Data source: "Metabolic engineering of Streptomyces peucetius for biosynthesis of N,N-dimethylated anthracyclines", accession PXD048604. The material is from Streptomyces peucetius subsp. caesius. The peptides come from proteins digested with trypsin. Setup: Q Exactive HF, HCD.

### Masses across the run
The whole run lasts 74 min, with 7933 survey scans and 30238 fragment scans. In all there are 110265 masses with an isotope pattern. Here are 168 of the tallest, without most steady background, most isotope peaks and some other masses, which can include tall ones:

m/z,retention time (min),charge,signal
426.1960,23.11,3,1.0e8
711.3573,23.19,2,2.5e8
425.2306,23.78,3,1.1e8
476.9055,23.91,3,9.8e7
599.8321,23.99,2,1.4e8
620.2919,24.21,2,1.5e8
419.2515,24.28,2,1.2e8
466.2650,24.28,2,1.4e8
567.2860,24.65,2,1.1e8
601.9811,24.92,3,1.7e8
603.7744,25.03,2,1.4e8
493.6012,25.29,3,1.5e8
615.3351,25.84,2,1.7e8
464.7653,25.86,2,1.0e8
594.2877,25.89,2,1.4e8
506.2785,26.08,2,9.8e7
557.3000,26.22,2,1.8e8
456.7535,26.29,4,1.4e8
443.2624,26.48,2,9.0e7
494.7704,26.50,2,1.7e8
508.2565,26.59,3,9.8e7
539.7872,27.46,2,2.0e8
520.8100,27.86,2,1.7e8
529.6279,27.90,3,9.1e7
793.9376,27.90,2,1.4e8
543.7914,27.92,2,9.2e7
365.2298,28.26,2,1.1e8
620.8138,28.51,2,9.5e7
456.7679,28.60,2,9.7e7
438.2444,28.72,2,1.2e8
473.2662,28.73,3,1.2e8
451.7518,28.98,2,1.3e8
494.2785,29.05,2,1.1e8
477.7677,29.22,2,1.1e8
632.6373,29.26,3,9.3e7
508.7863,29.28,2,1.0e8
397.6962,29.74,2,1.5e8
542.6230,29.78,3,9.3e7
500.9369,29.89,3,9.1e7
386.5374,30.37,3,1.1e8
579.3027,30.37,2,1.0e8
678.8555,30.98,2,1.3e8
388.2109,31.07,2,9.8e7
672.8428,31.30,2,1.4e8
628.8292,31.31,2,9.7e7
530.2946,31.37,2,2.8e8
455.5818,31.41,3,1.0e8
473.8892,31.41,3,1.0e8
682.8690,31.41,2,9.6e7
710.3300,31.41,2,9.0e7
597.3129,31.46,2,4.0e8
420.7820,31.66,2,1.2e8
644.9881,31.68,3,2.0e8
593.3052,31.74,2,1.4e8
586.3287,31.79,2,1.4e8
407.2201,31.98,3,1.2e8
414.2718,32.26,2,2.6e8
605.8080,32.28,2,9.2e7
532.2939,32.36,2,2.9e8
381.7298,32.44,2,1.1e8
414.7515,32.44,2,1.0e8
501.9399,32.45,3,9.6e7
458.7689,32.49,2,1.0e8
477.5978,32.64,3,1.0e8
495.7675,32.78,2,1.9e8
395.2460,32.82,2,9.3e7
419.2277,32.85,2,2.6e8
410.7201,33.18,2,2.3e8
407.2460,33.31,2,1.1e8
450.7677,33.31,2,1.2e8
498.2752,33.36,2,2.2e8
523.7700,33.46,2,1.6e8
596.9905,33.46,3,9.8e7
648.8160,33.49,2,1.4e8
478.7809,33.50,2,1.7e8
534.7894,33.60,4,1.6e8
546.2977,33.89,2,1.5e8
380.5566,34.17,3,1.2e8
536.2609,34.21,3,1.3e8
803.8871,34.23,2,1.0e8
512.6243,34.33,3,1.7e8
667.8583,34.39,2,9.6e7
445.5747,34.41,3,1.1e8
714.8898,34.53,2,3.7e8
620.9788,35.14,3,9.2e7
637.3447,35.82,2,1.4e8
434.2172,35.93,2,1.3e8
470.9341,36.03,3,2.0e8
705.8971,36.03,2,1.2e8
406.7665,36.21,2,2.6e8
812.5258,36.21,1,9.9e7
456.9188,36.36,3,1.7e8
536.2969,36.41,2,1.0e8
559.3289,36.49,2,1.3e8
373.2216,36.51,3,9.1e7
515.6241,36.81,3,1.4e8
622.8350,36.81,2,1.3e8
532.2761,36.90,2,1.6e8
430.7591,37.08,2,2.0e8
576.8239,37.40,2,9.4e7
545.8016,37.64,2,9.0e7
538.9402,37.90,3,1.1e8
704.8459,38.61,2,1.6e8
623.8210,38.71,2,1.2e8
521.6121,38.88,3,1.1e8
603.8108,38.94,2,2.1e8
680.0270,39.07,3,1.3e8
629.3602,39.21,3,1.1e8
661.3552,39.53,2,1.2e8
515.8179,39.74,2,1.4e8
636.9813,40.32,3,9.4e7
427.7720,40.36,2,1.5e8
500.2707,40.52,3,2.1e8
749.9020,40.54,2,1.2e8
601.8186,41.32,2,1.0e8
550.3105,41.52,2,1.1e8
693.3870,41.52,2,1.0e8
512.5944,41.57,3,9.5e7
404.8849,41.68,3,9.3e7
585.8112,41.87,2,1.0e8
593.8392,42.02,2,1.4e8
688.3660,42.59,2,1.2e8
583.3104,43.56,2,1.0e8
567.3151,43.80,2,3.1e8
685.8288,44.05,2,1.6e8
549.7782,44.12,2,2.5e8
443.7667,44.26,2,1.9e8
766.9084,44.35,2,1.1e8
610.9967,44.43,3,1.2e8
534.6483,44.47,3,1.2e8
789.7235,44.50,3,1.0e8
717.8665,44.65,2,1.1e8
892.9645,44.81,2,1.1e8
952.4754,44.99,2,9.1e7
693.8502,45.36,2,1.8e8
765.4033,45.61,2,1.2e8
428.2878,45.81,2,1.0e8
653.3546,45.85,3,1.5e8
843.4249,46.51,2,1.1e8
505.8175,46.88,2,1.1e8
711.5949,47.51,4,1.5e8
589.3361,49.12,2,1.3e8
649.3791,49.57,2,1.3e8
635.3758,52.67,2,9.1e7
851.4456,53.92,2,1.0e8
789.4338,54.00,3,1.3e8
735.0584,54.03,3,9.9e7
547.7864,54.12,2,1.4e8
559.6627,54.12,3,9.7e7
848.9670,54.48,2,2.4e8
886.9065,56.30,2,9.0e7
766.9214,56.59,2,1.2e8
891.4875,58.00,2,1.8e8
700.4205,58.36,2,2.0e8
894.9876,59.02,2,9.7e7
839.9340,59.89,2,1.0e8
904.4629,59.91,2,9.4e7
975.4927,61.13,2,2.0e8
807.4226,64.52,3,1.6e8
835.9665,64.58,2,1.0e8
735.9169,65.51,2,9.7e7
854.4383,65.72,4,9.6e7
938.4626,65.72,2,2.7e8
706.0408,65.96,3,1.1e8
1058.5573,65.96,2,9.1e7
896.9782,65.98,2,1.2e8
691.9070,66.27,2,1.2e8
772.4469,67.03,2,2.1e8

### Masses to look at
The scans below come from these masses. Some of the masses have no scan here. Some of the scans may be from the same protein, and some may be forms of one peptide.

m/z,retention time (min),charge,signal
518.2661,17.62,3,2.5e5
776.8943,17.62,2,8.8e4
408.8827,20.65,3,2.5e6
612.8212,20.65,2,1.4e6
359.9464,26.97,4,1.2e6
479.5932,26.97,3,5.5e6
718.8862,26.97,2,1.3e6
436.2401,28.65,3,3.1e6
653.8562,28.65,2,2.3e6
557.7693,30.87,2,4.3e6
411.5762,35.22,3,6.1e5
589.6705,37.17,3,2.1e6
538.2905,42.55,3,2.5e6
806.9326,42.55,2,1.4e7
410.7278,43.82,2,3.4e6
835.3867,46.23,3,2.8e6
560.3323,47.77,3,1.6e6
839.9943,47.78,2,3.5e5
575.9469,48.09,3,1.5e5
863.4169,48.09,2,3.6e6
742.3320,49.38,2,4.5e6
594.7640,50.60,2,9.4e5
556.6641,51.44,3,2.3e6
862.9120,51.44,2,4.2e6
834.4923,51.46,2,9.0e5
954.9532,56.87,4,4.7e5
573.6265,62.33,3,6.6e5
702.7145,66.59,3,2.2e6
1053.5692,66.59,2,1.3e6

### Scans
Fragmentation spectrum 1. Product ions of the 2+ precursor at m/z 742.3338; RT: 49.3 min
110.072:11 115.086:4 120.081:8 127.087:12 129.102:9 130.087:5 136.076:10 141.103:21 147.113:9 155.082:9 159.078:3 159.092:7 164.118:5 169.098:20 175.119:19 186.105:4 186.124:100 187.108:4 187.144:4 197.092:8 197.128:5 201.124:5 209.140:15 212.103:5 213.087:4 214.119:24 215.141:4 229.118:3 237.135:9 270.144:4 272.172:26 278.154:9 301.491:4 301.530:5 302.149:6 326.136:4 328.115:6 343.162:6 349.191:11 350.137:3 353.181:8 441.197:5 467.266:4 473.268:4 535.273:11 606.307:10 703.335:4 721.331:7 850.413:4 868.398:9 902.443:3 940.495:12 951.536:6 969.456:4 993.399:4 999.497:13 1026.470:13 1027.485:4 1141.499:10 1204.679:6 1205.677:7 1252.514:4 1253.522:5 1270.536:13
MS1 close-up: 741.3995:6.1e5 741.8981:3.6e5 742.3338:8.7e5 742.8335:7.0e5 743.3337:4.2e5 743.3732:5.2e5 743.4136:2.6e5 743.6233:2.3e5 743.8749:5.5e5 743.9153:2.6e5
Top candidate: NVEDGTFDAWAMK
Certainty: 99%
From: DsbA family protein (OGH68_09010, A0ABY6I3Q1)
Annotation: 147.11 [y1]; 278.15 [y2]; 349.19 [y3]; 535.27 [y4]; 606.31 [y5]; 721.33 [y6]; 868.40 [y7]; 969.46 [y8]; 1026.47 [y9]; 1141.50 [y10]; 1270.54 [y11]; 214.12 [b2]; 343.16 [b3]; 129.10 [y1-H2O]; 130.09 [y1-NH3]; 1253.52 [y11-NH3]; 197.09 [b2-NH3]; 326.14 [b3-NH3]; 186.12 [a2]; 159.08 [internal-GT]; 201.12 [internal-VE-CO]; 229.12 [internal-VE]; 120.08 [F immonium]; 159.09 [W immonium]

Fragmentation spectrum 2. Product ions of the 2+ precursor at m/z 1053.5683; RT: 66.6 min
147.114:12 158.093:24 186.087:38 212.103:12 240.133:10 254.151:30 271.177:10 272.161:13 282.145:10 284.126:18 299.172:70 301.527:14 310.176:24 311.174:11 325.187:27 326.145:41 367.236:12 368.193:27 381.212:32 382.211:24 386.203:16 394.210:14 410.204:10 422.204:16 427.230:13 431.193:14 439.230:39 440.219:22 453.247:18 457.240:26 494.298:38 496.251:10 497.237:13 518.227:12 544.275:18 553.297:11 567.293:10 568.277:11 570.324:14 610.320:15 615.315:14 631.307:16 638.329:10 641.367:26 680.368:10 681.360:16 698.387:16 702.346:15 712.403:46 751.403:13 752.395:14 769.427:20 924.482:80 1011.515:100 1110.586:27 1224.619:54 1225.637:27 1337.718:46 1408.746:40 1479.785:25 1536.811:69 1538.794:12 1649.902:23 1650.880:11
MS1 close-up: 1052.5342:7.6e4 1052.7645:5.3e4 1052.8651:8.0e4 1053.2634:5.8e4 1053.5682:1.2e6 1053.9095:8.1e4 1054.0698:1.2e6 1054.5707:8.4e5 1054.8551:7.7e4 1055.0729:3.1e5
Top candidate: NALSALGAALNVSPDAFLAYK
Certainty: 99%
From: DsbA family protein (OGH68_09010, A0ABY6I3Q1)
Annotation: 147.11 [y1]; 310.18 [y2]; 381.21 [y3]; 494.30 [y4]; 641.37 [y5]; 712.40 [y6]; 924.48 [y8]; 1011.52 [y9]; 1110.59 [y10]; 1224.62 [y11]; 1337.72 [y12]; 1408.75 [y13]; 1479.79 [y14]; 1536.81 [y15]; 1649.90 [y16]; 186.09 [b2]; 299.17 [b3]; 386.20 [b4]; 457.24 [b5]; 570.32 [b6]; 698.39 [b8]; 769.43 [b9]; 282.15 [b3-NH3]; 368.19 [b4-H2O]; 439.23 [b5-H2O]; 440.22 [b5-NH3]; 553.30 [b6-NH3]; 610.32 [b7-NH3]; 680.37 [b8-H2O]; 681.36 [b8-NH3]; 751.40 [b9-H2O]; 752.40 [b9-NH3]; 158.09 [a2]; 271.18 [a3]; 254.15 [internal-ALS-H2O]; 272.16 [internal-ALS]; 284.13 [internal-PDA]; 431.19 [internal-PDAF]; 544.28 [internal-PDAFL]; 615.32 [internal-PDAFLA]

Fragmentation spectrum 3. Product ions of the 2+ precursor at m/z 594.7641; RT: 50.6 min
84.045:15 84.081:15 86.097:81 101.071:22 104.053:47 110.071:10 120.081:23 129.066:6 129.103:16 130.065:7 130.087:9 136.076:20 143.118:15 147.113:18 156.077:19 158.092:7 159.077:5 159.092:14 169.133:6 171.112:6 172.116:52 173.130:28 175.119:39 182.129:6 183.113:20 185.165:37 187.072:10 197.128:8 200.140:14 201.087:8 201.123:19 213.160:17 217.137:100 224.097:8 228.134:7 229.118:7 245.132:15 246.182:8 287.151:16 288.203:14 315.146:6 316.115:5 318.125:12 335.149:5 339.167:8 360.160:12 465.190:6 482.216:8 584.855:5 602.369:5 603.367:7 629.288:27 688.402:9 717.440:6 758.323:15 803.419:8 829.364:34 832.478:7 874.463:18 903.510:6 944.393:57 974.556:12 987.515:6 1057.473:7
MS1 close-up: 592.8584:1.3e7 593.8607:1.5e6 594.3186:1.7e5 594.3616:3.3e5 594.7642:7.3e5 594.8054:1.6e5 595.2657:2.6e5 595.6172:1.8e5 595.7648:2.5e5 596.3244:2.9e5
Top candidate: MLDAEFFC[+57.0215]R
Certainty: 99%
Annotation: 175.12 [y1]; 335.15 [y2]; 482.22 [y3]; 629.29 [y4]; 315.15 [y4(2+)]; 758.32 [y5]; 829.36 [y6]; 944.39 [y7]; 1057.47 [y8]; 245.13 [b2]; 360.16 [b3]; 158.09 [y1-NH3]; 318.13 [y2-NH3]; 465.19 [y3-NH3]; 217.14 [a2]; 159.08 [internal-DA-CO]; 187.07 [internal-DA]; 201.09 [internal-AE]; 201.12 [internal-LD-CO]; 229.12 [internal-LD]; 316.12 [internal-DAE]; 84.05 [E-H2O immonium]; 86.10 [L/I immonium]; 104.05 [M immonium]; 120.08 [F immonium]

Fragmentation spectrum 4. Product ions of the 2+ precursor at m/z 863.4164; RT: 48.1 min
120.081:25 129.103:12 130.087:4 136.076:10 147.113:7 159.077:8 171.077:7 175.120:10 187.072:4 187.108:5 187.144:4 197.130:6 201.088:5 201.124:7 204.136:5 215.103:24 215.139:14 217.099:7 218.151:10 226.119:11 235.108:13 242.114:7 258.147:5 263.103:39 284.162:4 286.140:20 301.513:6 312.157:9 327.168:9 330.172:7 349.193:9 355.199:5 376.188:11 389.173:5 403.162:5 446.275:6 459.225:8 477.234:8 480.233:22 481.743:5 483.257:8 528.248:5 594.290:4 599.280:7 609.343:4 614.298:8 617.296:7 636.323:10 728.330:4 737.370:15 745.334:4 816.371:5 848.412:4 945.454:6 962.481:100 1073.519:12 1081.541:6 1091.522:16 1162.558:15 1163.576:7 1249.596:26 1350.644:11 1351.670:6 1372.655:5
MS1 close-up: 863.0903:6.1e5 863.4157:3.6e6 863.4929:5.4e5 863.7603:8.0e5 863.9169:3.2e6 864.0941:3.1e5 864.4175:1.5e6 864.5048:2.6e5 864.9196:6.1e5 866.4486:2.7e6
Top candidate: FDLTSAEPQTGVMMAK
Certainty: 99%
Annotation: 147.11 [y1]; 218.15 [y2]; 349.19 [y3]; 480.23 [y4]; 636.32 [y6]; 737.37 [y7]; 962.48 [y9]; 481.74 [y9(2+)]; 1091.52 [y10]; 1162.56 [y11]; 1249.60 [y12]; 1350.64 [y13]; 263.10 [b2]; 376.19 [b3]; 477.23 [b4]; 129.10 [y1-H2O]; 130.09 [y1-NH3]; 201.12 [y2-NH3]; 848.41 [y8-NH3]; 945.45 [y9-NH3]; 1073.52 [y10-H2O]; 459.23 [b4-H2O]; 617.30 [b6-H2O]; 235.11 [a2]; 159.08 [internal-SA]; 187.14 [internal-LT-CO]; 197.13 [internal-LT-H2O]; 201.09 [internal-AE]; 215.14 [internal-LT]; 226.12 [internal-PQ]; 258.15 [internal-TGV]; 327.17 [internal-PQT]; 483.26 [internal-PQTGV]; 614.30 [internal-PQTGVM]; 120.08 [F immonium]

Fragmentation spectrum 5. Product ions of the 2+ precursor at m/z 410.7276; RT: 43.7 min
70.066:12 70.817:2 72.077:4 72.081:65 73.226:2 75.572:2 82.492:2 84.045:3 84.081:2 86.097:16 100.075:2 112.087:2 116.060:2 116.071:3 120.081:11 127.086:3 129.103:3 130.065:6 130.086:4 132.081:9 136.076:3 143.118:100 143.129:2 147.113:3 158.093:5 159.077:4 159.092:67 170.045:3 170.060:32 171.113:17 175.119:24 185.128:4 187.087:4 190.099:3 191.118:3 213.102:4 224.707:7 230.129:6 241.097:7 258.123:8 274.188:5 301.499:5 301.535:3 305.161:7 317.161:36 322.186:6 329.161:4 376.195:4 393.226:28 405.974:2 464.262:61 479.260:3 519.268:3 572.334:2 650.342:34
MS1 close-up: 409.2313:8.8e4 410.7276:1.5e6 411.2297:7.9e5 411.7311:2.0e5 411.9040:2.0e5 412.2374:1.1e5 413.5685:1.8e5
Top candidate: AVWAAFR
Certainty: 99%
Annotation: 175.12 [y1]; 322.19 [y2]; 393.23 [y3]; 464.26 [y4]; 650.34 [y5]; 171.11 [b2]; 158.09 [y1-NH3]; 305.16 [y2-NH3]; 376.20 [y3-NH3]; 317.16 [y5-NH3(2+)]; 143.12 [a2]; 230.13 [internal-WA-CO]; 258.12 [internal-WA]; 329.16 [internal-WAA]; 72.08 [V immonium]; 112.09 [R-NH3 immonium]; 120.08 [F immonium]; 159.09 [W immonium]

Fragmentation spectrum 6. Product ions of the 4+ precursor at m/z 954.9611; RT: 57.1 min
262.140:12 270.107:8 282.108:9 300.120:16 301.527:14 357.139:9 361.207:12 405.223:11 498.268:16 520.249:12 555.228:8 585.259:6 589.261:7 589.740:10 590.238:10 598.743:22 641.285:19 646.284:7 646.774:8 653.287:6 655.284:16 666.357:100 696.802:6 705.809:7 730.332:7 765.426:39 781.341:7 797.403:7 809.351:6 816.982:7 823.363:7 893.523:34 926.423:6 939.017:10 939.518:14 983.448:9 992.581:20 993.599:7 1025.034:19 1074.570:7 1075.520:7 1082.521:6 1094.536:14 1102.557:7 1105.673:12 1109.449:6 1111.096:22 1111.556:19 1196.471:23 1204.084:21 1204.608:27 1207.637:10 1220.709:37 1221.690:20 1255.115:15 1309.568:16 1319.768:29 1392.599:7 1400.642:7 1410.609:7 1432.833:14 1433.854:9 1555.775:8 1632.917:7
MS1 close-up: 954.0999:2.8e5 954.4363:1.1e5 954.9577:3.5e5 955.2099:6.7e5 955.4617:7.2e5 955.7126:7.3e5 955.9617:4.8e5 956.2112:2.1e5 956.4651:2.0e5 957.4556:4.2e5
Top candidate: SPDGSVEHTGDNLTGEGDGDDESLLVDLVKVPAHVDK
Certainty: 99%
Annotation: 262.14 [y2]; 361.21 [y3]; 498.27 [y4]; 666.36 [y6]; 765.43 [y7]; 893.52 [y8]; 992.58 [y9]; 1105.67 [y10]; 1220.71 [y11]; 1319.77 [y12]; 1432.83 [y13]; 816.98 [y15(2+)]; 939.02 [y17(2+)]; 1025.03 [y19(2+)]; 1204.08 [y23(2+)]; 300.12 [b3]; 357.14 [b4]; 809.35 [b8]; 1196.47 [b12]; 598.74 [b12(2+)]; 1309.57 [b13]; 655.28 [b13(2+)]; 1410.61 [b14]; 705.81 [b14(2+)]; 1102.56 [y21-NH3(2+)]; 282.11 [b3-H2O]; 589.74 [b12-H2O(2+)]; 590.24 [b12-NH3(2+)]; 646.28 [b13-H2O(2+)]; 646.77 [b13-NH3(2+)]; 1392.60 [b14-H2O]; 696.80 [b14-H2O(2+)]; 781.34 [a8]; 270.11 [internal-PDG]; 405.22 [internal-VPAH]; 520.25 [internal-PAHVD]; 939.52 [y17(2+) isotope]

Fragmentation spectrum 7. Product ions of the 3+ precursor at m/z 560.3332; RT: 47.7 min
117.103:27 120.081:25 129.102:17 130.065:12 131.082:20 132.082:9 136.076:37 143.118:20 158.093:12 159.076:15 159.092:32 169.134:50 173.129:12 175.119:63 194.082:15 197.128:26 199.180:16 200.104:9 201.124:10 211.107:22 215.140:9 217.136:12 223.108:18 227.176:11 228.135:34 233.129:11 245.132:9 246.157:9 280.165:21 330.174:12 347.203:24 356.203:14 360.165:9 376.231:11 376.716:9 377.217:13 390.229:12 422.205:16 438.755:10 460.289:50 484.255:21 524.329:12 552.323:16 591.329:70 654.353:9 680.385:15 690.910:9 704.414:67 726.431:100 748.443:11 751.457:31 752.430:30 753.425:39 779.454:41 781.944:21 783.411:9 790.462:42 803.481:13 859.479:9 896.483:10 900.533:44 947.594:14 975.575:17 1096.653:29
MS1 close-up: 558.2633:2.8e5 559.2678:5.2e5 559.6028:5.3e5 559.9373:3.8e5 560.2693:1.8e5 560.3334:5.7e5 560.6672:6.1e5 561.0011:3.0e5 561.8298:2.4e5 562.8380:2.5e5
Top candidate: VQAQRPVPVLMLTAR
Certainty: 99%
From: Response regulator transcription factor (OGH68_24690, A0ABY6ILT4)
Annotation: 175.12 [y1]; 246.16 [y2]; 347.20 [y3]; 460.29 [y4]; 591.33 [y5]; 704.41 [y6]; 803.48 [y7]; 900.53 [y8]; 1096.65 [y10]; 690.91 [y12(2+)]; 726.43 [y13(2+)]; 790.46 [y14(2+)]; 228.14 [b2]; 680.39 [b6]; 779.45 [b7]; 390.23 [b7(2+)]; 438.76 [b8(2+)]; 975.58 [b9]; 158.09 [y1-NH3]; 330.17 [y3-NH3]; 781.94 [y14-NH3(2+)]; 211.11 [b2-NH3]; 859.48 [b8-NH3]; 751.46 [a7]; 169.13 [internal-PV-CO]; 197.13 [internal-PV]; 200.10 [internal-QA]; 215.14 [internal-LT]; 217.14 [internal-LM-CO]; 245.13 [internal-LM]; 356.20 [internal-AQR]

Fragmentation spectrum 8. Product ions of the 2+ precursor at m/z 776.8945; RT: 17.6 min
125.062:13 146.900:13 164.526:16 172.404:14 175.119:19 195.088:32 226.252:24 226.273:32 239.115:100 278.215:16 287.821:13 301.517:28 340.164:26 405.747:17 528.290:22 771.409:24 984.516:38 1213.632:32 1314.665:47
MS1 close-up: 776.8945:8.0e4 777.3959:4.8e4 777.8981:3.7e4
Top candidate: THTTQGGVAATPGAQR
Certainty: 90%
From: Response regulator transcription factor (OGH68_24690, A0ABY6ILT4)
Annotation: 175.12 [y1]; 528.29 [y5]; 771.41 [y8]; 984.52 [y11]; 1213.63 [y13]; 1314.67 [y14]; 239.12 [b2]; 340.16 [b3]

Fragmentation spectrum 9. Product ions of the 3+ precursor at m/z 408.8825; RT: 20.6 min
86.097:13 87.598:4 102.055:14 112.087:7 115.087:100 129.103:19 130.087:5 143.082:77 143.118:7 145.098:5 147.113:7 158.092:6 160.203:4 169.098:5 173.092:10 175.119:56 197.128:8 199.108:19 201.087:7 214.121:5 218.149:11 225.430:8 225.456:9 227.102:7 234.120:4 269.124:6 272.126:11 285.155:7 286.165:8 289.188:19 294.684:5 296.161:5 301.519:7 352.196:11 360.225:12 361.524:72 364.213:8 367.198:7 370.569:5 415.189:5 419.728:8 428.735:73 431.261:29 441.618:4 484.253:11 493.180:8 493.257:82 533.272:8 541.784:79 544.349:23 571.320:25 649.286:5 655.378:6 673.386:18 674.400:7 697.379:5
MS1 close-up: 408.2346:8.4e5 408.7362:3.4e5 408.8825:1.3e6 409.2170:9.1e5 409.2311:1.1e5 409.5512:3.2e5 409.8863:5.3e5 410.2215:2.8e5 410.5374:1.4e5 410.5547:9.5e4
Top candidate: AAPEERPGLER
Certainty: 99%
Annotation: 175.12 [y1]; 571.32 [y5]; 286.17 [y5(2+)]; 364.21 [y6(2+)]; 428.74 [y7(2+)]; 493.26 [y8(2+)]; 541.78 [y9(2+)]; 361.52 [y9(3+)]; 143.08 [b2]; 158.09 [y1-NH3]; 419.73 [y7-H2O(2+)]; 484.25 [y8-H2O(2+)]; 533.27 [y9-NH3(2+)]; 115.09 [a2]; 169.10 [internal-AP]; 199.11 [internal-PE-CO]; 227.10 [internal-PE]; 86.10 [L/I immonium]; 102.06 [E immonium]; 112.09 [R-NH3 immonium]

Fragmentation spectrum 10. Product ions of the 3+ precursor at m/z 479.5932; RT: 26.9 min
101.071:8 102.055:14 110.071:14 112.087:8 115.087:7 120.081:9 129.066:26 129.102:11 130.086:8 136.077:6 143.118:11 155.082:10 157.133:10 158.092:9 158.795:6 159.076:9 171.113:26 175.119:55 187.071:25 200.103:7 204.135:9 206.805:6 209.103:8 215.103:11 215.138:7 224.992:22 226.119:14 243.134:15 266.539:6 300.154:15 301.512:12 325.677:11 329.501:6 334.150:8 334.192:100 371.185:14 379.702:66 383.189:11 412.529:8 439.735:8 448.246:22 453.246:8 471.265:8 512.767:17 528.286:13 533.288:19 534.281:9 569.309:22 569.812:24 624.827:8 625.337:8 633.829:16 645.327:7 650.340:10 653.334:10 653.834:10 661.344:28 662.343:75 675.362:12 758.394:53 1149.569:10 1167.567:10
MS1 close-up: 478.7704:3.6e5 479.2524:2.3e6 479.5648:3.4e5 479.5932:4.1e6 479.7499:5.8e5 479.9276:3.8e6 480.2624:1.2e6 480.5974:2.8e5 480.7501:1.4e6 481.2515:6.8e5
Top candidate: LGELEIDHAQRR
Certainty: 99%
From: Response regulator transcription factor (OGH68_24690, A0ABY6ILT4)
Annotation: 175.12 [y1]; 334.19 [y5(2+)]; 448.25 [y7(2+)]; 512.77 [y8(2+)]; 569.31 [y9(2+)]; 633.83 [y10(2+)]; 662.34 [y11(2+)]; 171.11 [b2]; 300.15 [b3]; 158.09 [y1-NH3]; 650.34 [y5-NH3]; 325.68 [y5-NH3(2+)]; 383.19 [y6-NH3(2+)]; 439.74 [y7-NH3(2+)]; 624.83 [y10-H2O(2+)]; 653.33 [y11-H2O(2+)]; 653.83 [y11-NH3(2+)]; 143.12 [a2]; 159.08 [internal-GE-CO]; 187.07 [internal-GE]; 209.10 [internal-HA]; 215.14 [internal-EL-CO]; 243.13 [internal-EL]; 101.07 [Q immonium]; 102.06 [E immonium]; 110.07 [H immonium]; 112.09 [R-NH3 immonium]; 569.81 [y9(2+) isotope]
Apparently also in the isolation window: AGAPQNLMR, 2+, precursor 479.25. Ions: 129.07 [b2]; 200.10 [b3]; 533.29 [y4]; 661.34 [y5]; 758.39 [y6]

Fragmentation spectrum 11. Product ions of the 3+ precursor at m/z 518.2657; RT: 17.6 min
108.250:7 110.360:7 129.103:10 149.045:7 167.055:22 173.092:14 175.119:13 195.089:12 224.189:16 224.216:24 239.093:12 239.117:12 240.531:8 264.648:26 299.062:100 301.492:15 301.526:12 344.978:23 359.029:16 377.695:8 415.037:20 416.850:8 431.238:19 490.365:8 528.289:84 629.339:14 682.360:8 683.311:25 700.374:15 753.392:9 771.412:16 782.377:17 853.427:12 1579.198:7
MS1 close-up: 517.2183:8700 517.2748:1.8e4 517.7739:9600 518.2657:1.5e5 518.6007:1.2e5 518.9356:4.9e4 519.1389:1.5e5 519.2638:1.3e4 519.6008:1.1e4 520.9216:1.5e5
The same neutral mass as scan 8, in a different charge state and at about the same time. The peaks in common include that scan's b2, y1, y5 and y8.
Top candidate: THTTQGGVAATPGAQR
Certainty: 99%
From: Response regulator transcription factor (OGH68_24690, A0ABY6ILT4)
Annotation: 175.12 [y1]; 431.24 [y4]; 528.29 [y5]; 264.65 [y5(2+)]; 629.34 [y6]; 700.37 [y7]; 771.41 [y8]; 239.12 [b2]; 683.31 [b7]; 782.38 [b8]; 682.36 [y7-H2O]; 377.70 [y8-NH3(2+)]; 173.09 [internal-AT]

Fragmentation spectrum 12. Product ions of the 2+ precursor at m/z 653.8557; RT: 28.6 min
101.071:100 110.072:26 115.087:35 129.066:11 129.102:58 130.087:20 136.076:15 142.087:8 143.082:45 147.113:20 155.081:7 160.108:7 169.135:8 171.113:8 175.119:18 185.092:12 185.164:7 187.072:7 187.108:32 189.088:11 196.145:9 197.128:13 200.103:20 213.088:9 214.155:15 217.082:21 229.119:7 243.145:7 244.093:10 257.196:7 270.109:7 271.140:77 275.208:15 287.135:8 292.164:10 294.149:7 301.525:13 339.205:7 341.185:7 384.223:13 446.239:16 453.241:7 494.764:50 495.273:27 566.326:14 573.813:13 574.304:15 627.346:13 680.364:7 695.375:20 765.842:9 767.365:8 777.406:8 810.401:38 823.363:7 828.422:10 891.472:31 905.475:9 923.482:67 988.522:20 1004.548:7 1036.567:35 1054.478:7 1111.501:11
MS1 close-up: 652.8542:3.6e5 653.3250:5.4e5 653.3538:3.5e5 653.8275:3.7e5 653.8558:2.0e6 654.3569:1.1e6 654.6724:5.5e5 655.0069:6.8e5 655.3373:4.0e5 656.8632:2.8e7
Top candidate: AAQILDEAGYKK
Certainty: 99%
Annotation: 147.11 [y1]; 275.21 [y2]; 566.33 [y5]; 695.38 [y6]; 810.40 [y7]; 923.48 [y8]; 1036.57 [y9]; 143.08 [b2]; 271.14 [b3]; 384.22 [b4]; 129.10 [y1-H2O]; 130.09 [y1-NH3]; 257.20 [y2-H2O]; 905.48 [y8-H2O]; 453.24 [y8-H2O(2+)]; 573.81 [y10-H2O(2+)]; 574.30 [y10-NH3(2+)]; 115.09 [a2]; 243.15 [a3]; 101.07 [Q immonium]; 136.08 [Y immonium]

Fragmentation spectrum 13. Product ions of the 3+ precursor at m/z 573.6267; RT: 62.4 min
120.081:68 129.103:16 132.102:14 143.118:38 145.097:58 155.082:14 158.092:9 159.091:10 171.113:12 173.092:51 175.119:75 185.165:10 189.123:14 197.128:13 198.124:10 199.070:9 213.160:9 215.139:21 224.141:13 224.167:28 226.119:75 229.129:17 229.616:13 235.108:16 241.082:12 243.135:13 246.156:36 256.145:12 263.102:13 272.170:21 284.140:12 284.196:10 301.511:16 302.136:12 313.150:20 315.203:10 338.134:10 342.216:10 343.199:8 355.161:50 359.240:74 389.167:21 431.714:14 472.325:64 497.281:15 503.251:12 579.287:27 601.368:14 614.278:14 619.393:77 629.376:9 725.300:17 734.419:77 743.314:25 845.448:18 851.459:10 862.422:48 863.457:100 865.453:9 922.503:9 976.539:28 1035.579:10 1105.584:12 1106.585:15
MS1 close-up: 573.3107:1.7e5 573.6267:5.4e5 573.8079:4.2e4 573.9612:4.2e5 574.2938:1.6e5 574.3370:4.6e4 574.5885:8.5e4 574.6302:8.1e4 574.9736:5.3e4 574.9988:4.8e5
Top candidate: no peptide assigned

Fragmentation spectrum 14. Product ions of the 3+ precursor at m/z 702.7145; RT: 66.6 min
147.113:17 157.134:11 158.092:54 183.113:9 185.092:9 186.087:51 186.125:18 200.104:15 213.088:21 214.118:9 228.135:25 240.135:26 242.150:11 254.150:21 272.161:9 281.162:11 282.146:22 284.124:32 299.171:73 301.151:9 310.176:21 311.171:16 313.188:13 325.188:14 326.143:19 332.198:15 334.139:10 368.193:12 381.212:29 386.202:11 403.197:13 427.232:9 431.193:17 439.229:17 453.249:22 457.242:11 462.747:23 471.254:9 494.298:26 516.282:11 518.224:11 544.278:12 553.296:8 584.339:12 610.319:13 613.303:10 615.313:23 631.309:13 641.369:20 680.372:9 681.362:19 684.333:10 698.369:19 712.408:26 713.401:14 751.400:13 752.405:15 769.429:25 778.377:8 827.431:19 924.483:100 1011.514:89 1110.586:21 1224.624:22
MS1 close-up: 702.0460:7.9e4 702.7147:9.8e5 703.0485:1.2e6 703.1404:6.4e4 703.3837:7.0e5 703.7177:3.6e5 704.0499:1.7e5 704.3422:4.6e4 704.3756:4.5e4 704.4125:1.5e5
The same neutral mass as scan 2, in a different charge state and at about the same time. Shared peaks include scan 2's y3, y4, y5, y6, y8, y9, y10 and y11.
Top candidate: NALSALGAALNVSPDAFLAYK
Certainty: 99%
From: DsbA family protein (OGH68_09010, A0ABY6I3Q1)
Annotation: 147.11 [y1]; 310.18 [y2]; 381.21 [y3]; 494.30 [y4]; 641.37 [y5]; 712.41 [y6]; 827.43 [y7]; 924.48 [y8]; 462.75 [y8(2+)]; 1011.51 [y9]; 1110.59 [y10]; 1224.62 [y11]; 186.09 [b2]; 299.17 [b3]; 386.20 [b4]; 457.24 [b5]; 769.43 [b9]; 281.16 [b3-H2O]; 282.15 [b3-NH3]; 368.19 [b4-H2O]; 439.23 [b5-H2O]; 553.30 [b6-NH3]; 610.32 [b7-NH3]; 680.37 [b8-H2O]; 681.36 [b8-NH3]; 158.09 [a2]; 185.09 [internal-SP]; 186.13 [internal-NV-CO]; 200.10 [internal-GAA]; 213.09 [internal-PD]; 214.12 [internal-NV]; 228.14 [internal-LN]; 242.15 [internal-ALG]; 254.15 [internal-ALS-H2O]; 272.16 [internal-ALS]; 284.12 [internal-PDA]; 301.15 [internal-NVS]; 313.19 [internal-ALGA]; 332.20 [internal-AFL]; 334.14 [internal-DAF]; 431.19 [internal-PDAF]; 544.28 [internal-PDAFL]; 615.31 [internal-PDAFLA]

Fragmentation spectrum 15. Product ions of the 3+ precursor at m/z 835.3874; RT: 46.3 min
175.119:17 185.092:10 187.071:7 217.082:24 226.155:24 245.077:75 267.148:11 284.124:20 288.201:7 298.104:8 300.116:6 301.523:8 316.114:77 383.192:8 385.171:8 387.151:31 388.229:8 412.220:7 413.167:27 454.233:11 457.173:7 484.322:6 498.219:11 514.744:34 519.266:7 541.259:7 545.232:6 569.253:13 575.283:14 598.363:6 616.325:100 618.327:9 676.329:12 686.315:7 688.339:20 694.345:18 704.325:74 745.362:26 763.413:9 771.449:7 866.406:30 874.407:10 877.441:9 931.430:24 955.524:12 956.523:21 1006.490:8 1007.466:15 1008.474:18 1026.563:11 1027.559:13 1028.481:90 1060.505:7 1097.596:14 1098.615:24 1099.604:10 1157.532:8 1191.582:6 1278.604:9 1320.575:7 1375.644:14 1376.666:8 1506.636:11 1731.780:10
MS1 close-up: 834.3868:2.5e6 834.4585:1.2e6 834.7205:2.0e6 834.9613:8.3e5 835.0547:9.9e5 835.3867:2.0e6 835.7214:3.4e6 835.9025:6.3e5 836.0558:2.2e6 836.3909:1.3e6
Top candidate: none found

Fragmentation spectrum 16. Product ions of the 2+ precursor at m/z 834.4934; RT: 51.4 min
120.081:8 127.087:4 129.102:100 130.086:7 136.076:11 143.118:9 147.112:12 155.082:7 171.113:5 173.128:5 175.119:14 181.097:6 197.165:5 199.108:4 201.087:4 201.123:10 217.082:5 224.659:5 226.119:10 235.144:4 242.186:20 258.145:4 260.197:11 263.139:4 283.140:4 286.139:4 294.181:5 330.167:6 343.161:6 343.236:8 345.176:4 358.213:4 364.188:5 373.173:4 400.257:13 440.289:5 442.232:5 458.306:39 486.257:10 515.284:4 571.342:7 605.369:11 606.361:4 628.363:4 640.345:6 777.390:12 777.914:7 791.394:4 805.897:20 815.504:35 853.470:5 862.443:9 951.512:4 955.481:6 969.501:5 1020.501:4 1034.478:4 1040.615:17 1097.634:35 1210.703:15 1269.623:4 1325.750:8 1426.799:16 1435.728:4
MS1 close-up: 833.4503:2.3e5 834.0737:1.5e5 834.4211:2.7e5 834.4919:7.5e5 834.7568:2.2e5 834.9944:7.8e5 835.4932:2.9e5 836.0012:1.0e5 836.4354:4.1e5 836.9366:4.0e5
Top candidate: IKTDIGPQPLFPTLK
Certainty: 99%
Annotation: 147.11 [y1]; 260.20 [y2]; 458.31 [y4]; 605.37 [y5]; 815.50 [y7]; 1040.62 [y9]; 1097.63 [y10]; 1325.75 [y12]; 1426.80 [y13]; 242.19 [b2]; 343.24 [b3]; 571.34 [b5]; 628.36 [b6]; 853.47 [b8]; 1210.70 [b11]; 129.10 [y1-H2O]; 130.09 [y1-NH3]; 440.29 [y4-H2O]; 127.09 [internal-GP-CO]; 143.12 [internal-IG-CO]; 155.08 [internal-GP]; 171.11 [internal-IG]; 181.10 [internal-PT-H2O]; 199.11 [internal-PT]; 217.08 [internal-TD]; 226.12 [internal-PQ]; 283.14 [internal-GPQ]; 286.14 [internal-DIG]; 330.17 [internal-TDI]; 345.18 [internal-KTD]; 358.21 [internal-PLF]; 120.08 [F immonium]

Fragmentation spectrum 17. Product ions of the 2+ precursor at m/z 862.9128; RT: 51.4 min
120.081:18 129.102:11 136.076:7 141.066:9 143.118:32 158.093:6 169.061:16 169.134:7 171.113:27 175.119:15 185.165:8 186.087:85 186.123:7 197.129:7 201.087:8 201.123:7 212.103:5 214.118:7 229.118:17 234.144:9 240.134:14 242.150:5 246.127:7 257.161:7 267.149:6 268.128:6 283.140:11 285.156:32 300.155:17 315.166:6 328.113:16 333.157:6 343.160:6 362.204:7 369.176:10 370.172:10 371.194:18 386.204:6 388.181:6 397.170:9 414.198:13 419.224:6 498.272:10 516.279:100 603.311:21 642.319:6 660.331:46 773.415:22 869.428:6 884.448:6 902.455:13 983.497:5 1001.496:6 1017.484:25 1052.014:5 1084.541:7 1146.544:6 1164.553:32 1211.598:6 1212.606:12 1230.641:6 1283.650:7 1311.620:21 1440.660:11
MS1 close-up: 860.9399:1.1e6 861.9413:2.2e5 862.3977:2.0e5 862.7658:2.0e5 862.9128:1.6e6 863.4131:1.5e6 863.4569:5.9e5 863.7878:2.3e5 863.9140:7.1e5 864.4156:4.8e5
Top candidate: ANVEFFDELGSPGGASK
Certainty: 99%
From: Ferredoxin (OGH68_23975, A0ABY6IB53)
Annotation: 234.14 [y2]; 362.20 [y4]; 419.22 [y5]; 516.28 [y6]; 603.31 [y7]; 660.33 [y8]; 773.42 [y9]; 902.46 [y10]; 1017.48 [y11]; 1164.55 [y12]; 1311.62 [y13]; 1440.66 [y14]; 186.09 [b2]; 285.16 [b3]; 414.20 [b4]; 129.10 [y1-H2O]; 498.27 [y6-H2O]; 642.32 [y8-H2O]; 884.45 [y10-H2O]; 1146.54 [y12-H2O]; 169.06 [b2-NH3]; 268.13 [b3-NH3]; 397.17 [b4-NH3]; 158.09 [a2]; 257.16 [a3]; 386.20 [a4]; 143.12 [internal-LG-CO]; 171.11 [internal-LG]; 186.12 [internal-NV-CO]; 201.12 [internal-VE-CO]; 212.10 [internal-PGG]; 214.12 [internal-NV]; 229.12 [internal-VE]; 283.14 [internal-PGGA]; 300.16 [internal-ELG]; 343.16 [internal-NVE]; 370.17 [internal-PGGAS]; 120.08 [F immonium]

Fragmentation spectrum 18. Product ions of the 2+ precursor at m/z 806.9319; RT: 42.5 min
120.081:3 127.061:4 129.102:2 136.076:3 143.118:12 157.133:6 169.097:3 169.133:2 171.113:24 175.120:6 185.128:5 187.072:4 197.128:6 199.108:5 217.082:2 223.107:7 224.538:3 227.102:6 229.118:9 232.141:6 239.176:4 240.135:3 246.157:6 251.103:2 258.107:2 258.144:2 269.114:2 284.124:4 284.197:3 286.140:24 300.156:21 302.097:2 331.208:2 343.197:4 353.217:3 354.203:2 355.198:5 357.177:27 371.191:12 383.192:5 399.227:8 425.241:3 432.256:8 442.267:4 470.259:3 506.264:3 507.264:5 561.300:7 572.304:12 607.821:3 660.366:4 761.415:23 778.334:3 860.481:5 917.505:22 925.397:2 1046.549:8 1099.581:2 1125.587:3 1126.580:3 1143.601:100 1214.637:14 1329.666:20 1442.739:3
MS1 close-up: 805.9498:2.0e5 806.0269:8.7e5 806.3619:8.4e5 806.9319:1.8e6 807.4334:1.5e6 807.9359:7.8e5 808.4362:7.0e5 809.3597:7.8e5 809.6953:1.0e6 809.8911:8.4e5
Top candidate: VAIDAPEGVTVETVGR
Certainty: 99%
Annotation: 175.12 [y1]; 232.14 [y2]; 331.21 [y3]; 432.26 [y4]; 561.30 [y5]; 660.37 [y6]; 761.42 [y7]; 860.48 [y8]; 917.51 [y9]; 1046.55 [y10]; 1143.60 [y11]; 572.30 [y11(2+)]; 1214.64 [y12]; 607.82 [y12(2+)]; 1329.67 [y13]; 1442.74 [y14]; 171.11 [b2]; 284.20 [b3]; 399.23 [b4]; 470.26 [b5]; 1125.59 [y11-H2O]; 1126.58 [y11-NH3]; 143.12 [a2]; 442.27 [a5]; 157.13 [internal-AI-CO]; 169.10 [internal-AP]; 185.13 [internal-AI]; 187.07 [internal-DA]; 199.11 [internal-PE-CO]; 227.10 [internal-PE]; 229.12 [internal-ID]; 240.14 [internal-GVT-H2O]; 258.14 [internal-GVT]; 284.12 [internal-DAP]; 286.14 [internal-EGV]; 300.16 [internal-AID]; 371.19 [internal-AIDA]; 383.19 [internal-PEGV]

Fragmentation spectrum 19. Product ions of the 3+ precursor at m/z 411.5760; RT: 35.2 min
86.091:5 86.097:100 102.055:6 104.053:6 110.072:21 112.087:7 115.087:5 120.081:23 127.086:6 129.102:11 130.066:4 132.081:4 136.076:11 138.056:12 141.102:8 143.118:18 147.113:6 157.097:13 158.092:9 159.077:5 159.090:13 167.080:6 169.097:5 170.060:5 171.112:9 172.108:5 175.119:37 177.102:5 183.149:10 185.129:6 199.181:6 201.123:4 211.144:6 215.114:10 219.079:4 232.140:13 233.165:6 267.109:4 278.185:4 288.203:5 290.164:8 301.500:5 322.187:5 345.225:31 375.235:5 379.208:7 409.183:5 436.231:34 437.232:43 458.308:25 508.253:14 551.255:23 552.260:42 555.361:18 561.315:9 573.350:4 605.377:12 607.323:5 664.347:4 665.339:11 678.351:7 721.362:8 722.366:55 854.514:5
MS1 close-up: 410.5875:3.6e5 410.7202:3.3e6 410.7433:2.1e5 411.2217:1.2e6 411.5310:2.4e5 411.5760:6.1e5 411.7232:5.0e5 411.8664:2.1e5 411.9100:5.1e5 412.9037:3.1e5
Top candidate: VAAHEVAPLLGR
Certainty: 99%
Annotation: 175.12 [y1]; 232.14 [y2]; 345.23 [y3]; 458.31 [y4]; 555.36 [y5]; 278.19 [y5(2+)]; 854.51 [y8]; 171.11 [b2]; 379.21 [b4]; 508.25 [b5]; 607.32 [b6]; 678.35 [b7]; 158.09 [y1-NH3]; 215.11 [y2-NH3]; 143.12 [a2]; 141.10 [internal-AP-CO]; 169.10 [internal-AP]; 183.15 [internal-PL-CO]; 211.14 [internal-PL]; 267.11 [internal-HE]; 409.18 [internal-AAHE]; 86.10 [L/I immonium]; 102.06 [E immonium]; 110.07 [H immonium]; 112.09 [R-NH3 immonium]

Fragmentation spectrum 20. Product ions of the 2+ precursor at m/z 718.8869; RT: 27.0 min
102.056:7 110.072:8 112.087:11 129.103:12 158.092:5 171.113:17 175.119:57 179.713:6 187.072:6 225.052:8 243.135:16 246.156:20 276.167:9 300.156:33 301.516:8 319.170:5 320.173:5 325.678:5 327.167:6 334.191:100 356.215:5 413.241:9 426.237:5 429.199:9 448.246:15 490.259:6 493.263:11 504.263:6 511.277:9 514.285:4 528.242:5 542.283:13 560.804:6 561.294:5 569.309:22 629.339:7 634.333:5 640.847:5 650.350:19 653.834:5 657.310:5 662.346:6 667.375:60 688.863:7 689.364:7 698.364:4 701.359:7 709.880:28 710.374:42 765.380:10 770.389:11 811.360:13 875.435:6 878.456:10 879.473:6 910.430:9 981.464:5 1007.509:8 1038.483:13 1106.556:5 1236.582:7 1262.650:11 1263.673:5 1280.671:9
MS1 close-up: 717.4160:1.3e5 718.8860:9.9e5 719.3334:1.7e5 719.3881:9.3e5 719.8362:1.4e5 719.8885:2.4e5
Same neutral mass as scan 10, at another charge and at about the same time. The peaks in common include scan 10's b2, b3, y1, y7(2+), y9(2+) and y11(2+).
Top candidate: LGELEIDHAQRR
Certainty: 99%
From: Response regulator transcription factor (OGH68_24690, A0ABY6ILT4)
Annotation: 175.12 [y1]; 667.38 [y5]; 448.25 [y7(2+)]; 569.31 [y9(2+)]; 662.35 [y11(2+)]; 171.11 [b2]; 300.16 [b3]; 413.24 [b4]; 542.28 [b5]; 770.39 [b7]; 1106.56 [b10]; 1262.65 [b11]; 158.09 [y1-NH3]; 650.35 [y5-NH3]; 765.38 [y6-NH3]; 878.46 [y7-NH3]; 1007.51 [y8-NH3]; 653.83 [y11-NH3(2+)]; 514.29 [a5]; 709.88 [precursor-H2O(2+)]; 710.37 [precursor-NH3(2+)]; 187.07 [internal-GE]; 243.14 [internal-EL]; 356.22 [internal-LEI]; 429.20 [internal-GELE]; 493.26 [internal-HAQR]; 102.06 [E immonium]; 110.07 [H immonium]; 112.09 [R-NH3 immonium]

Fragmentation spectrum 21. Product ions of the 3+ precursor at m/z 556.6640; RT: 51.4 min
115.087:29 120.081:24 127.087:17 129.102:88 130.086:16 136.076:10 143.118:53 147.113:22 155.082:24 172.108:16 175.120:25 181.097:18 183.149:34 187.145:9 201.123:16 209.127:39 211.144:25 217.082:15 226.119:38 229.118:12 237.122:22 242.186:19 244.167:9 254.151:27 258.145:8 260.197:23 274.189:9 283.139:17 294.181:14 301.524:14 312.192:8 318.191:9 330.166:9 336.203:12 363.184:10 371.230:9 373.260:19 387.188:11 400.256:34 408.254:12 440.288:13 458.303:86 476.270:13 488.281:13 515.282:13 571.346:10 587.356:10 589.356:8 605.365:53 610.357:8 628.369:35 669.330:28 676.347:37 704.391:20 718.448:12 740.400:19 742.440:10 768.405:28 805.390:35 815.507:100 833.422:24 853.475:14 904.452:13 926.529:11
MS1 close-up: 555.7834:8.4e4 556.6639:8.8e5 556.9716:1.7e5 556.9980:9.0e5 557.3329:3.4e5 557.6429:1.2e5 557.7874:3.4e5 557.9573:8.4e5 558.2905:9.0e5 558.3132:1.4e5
Same neutral mass as scan 16, at another charge and at about the same time. Recurring here: that scan's b5, b6, b8, y1, y2, y4, y5 and y7.
Top candidate: IKTDIGPQPLFPTLK
Certainty: 99%
Annotation: 147.11 [y1]; 260.20 [y2]; 458.30 [y4]; 605.37 [y5]; 718.45 [y6]; 815.51 [y7]; 408.25 [y7(2+)]; 476.27 [y13(3+)]; 242.19 [b2]; 571.35 [b5]; 628.37 [b6]; 853.48 [b8]; 129.10 [y1-H2O]; 130.09 [y1-NH3]; 440.29 [y4-H2O]; 587.36 [y5-H2O]; 294.18 [y5-H2O(2+)]; 926.53 [y8-NH3]; 610.36 [b6-H2O]; 283.14 [internal-GPQ]; 312.19 [internal-PTL]; 330.17 [internal-TDI]; 387.19 [internal-TDIG]; 120.08 [F immonium]

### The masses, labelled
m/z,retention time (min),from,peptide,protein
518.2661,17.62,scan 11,THTTQGGVAATPGAQR,Response regulator transcription factor (A0ABY6ILT4)
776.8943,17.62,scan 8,THTTQGGVAATPGAQR,Response regulator transcription factor (A0ABY6ILT4)
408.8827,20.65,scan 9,AAPEERPGLER,-
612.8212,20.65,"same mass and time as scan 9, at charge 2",AAPEERPGLER,-
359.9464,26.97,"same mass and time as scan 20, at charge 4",LGELEIDHAQRR,Response regulator transcription factor (A0ABY6ILT4)
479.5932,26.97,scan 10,LGELEIDHAQRR,Response regulator transcription factor (A0ABY6ILT4)
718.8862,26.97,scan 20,LGELEIDHAQRR,Response regulator transcription factor (A0ABY6ILT4)
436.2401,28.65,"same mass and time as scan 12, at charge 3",AAQILDEAGYKK,-
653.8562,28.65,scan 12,AAQILDEAGYKK,-
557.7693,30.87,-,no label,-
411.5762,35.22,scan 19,VAAHEVAPLLGR,-
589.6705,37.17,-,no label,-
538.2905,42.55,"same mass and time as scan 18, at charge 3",VAIDAPEGVTVETVGR,-
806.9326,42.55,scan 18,VAIDAPEGVTVETVGR,-
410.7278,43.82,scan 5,AVWAAFR,-
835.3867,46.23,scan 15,no label,-
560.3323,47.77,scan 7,VQAQRPVPVLMLTAR,Response regulator transcription factor (A0ABY6ILT4)
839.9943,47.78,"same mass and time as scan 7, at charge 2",VQAQRPVPVLMLTAR,Response regulator transcription factor (A0ABY6ILT4)
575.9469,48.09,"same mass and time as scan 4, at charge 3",FDLTSAEPQTGVMMAK,-
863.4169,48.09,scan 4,FDLTSAEPQTGVMMAK,-
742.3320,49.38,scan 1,NVEDGTFDAWAMK,DsbA family protein (A0ABY6I3Q1)
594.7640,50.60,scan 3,MLDAEFFC[+57.0215]R,-
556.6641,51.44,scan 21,IKTDIGPQPLFPTLK,-
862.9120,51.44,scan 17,ANVEFFDELGSPGGASK,Ferredoxin (A0ABY6IB53)
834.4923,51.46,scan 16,IKTDIGPQPLFPTLK,-
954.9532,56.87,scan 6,SPDGSVEHTGDNLTGEGDGDDESLLVDLVKVPAHVDK,-
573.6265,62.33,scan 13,no label,-
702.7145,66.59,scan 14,NALSALGAALNVSPDAFLAYK,DsbA family protein (A0ABY6I3Q1)
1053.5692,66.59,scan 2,NALSALGAALNVSPDAFLAYK,DsbA family protein (A0ABY6I3Q1)

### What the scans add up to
- Scans 1, 2 and 14: 2 peptides of DsbA family protein (OGH68_09010, A0ABY6I3Q1). These scans cover residues 149-169 and 211-223 of its 271 residues.
- Scans 7, 8, 10, 11 and 20: 3 peptides of Response regulator transcription factor (OGH68_24690, A0ABY6ILT4). These scans cover residues 4-19, 84-98 and 153-164 of its 245 residues.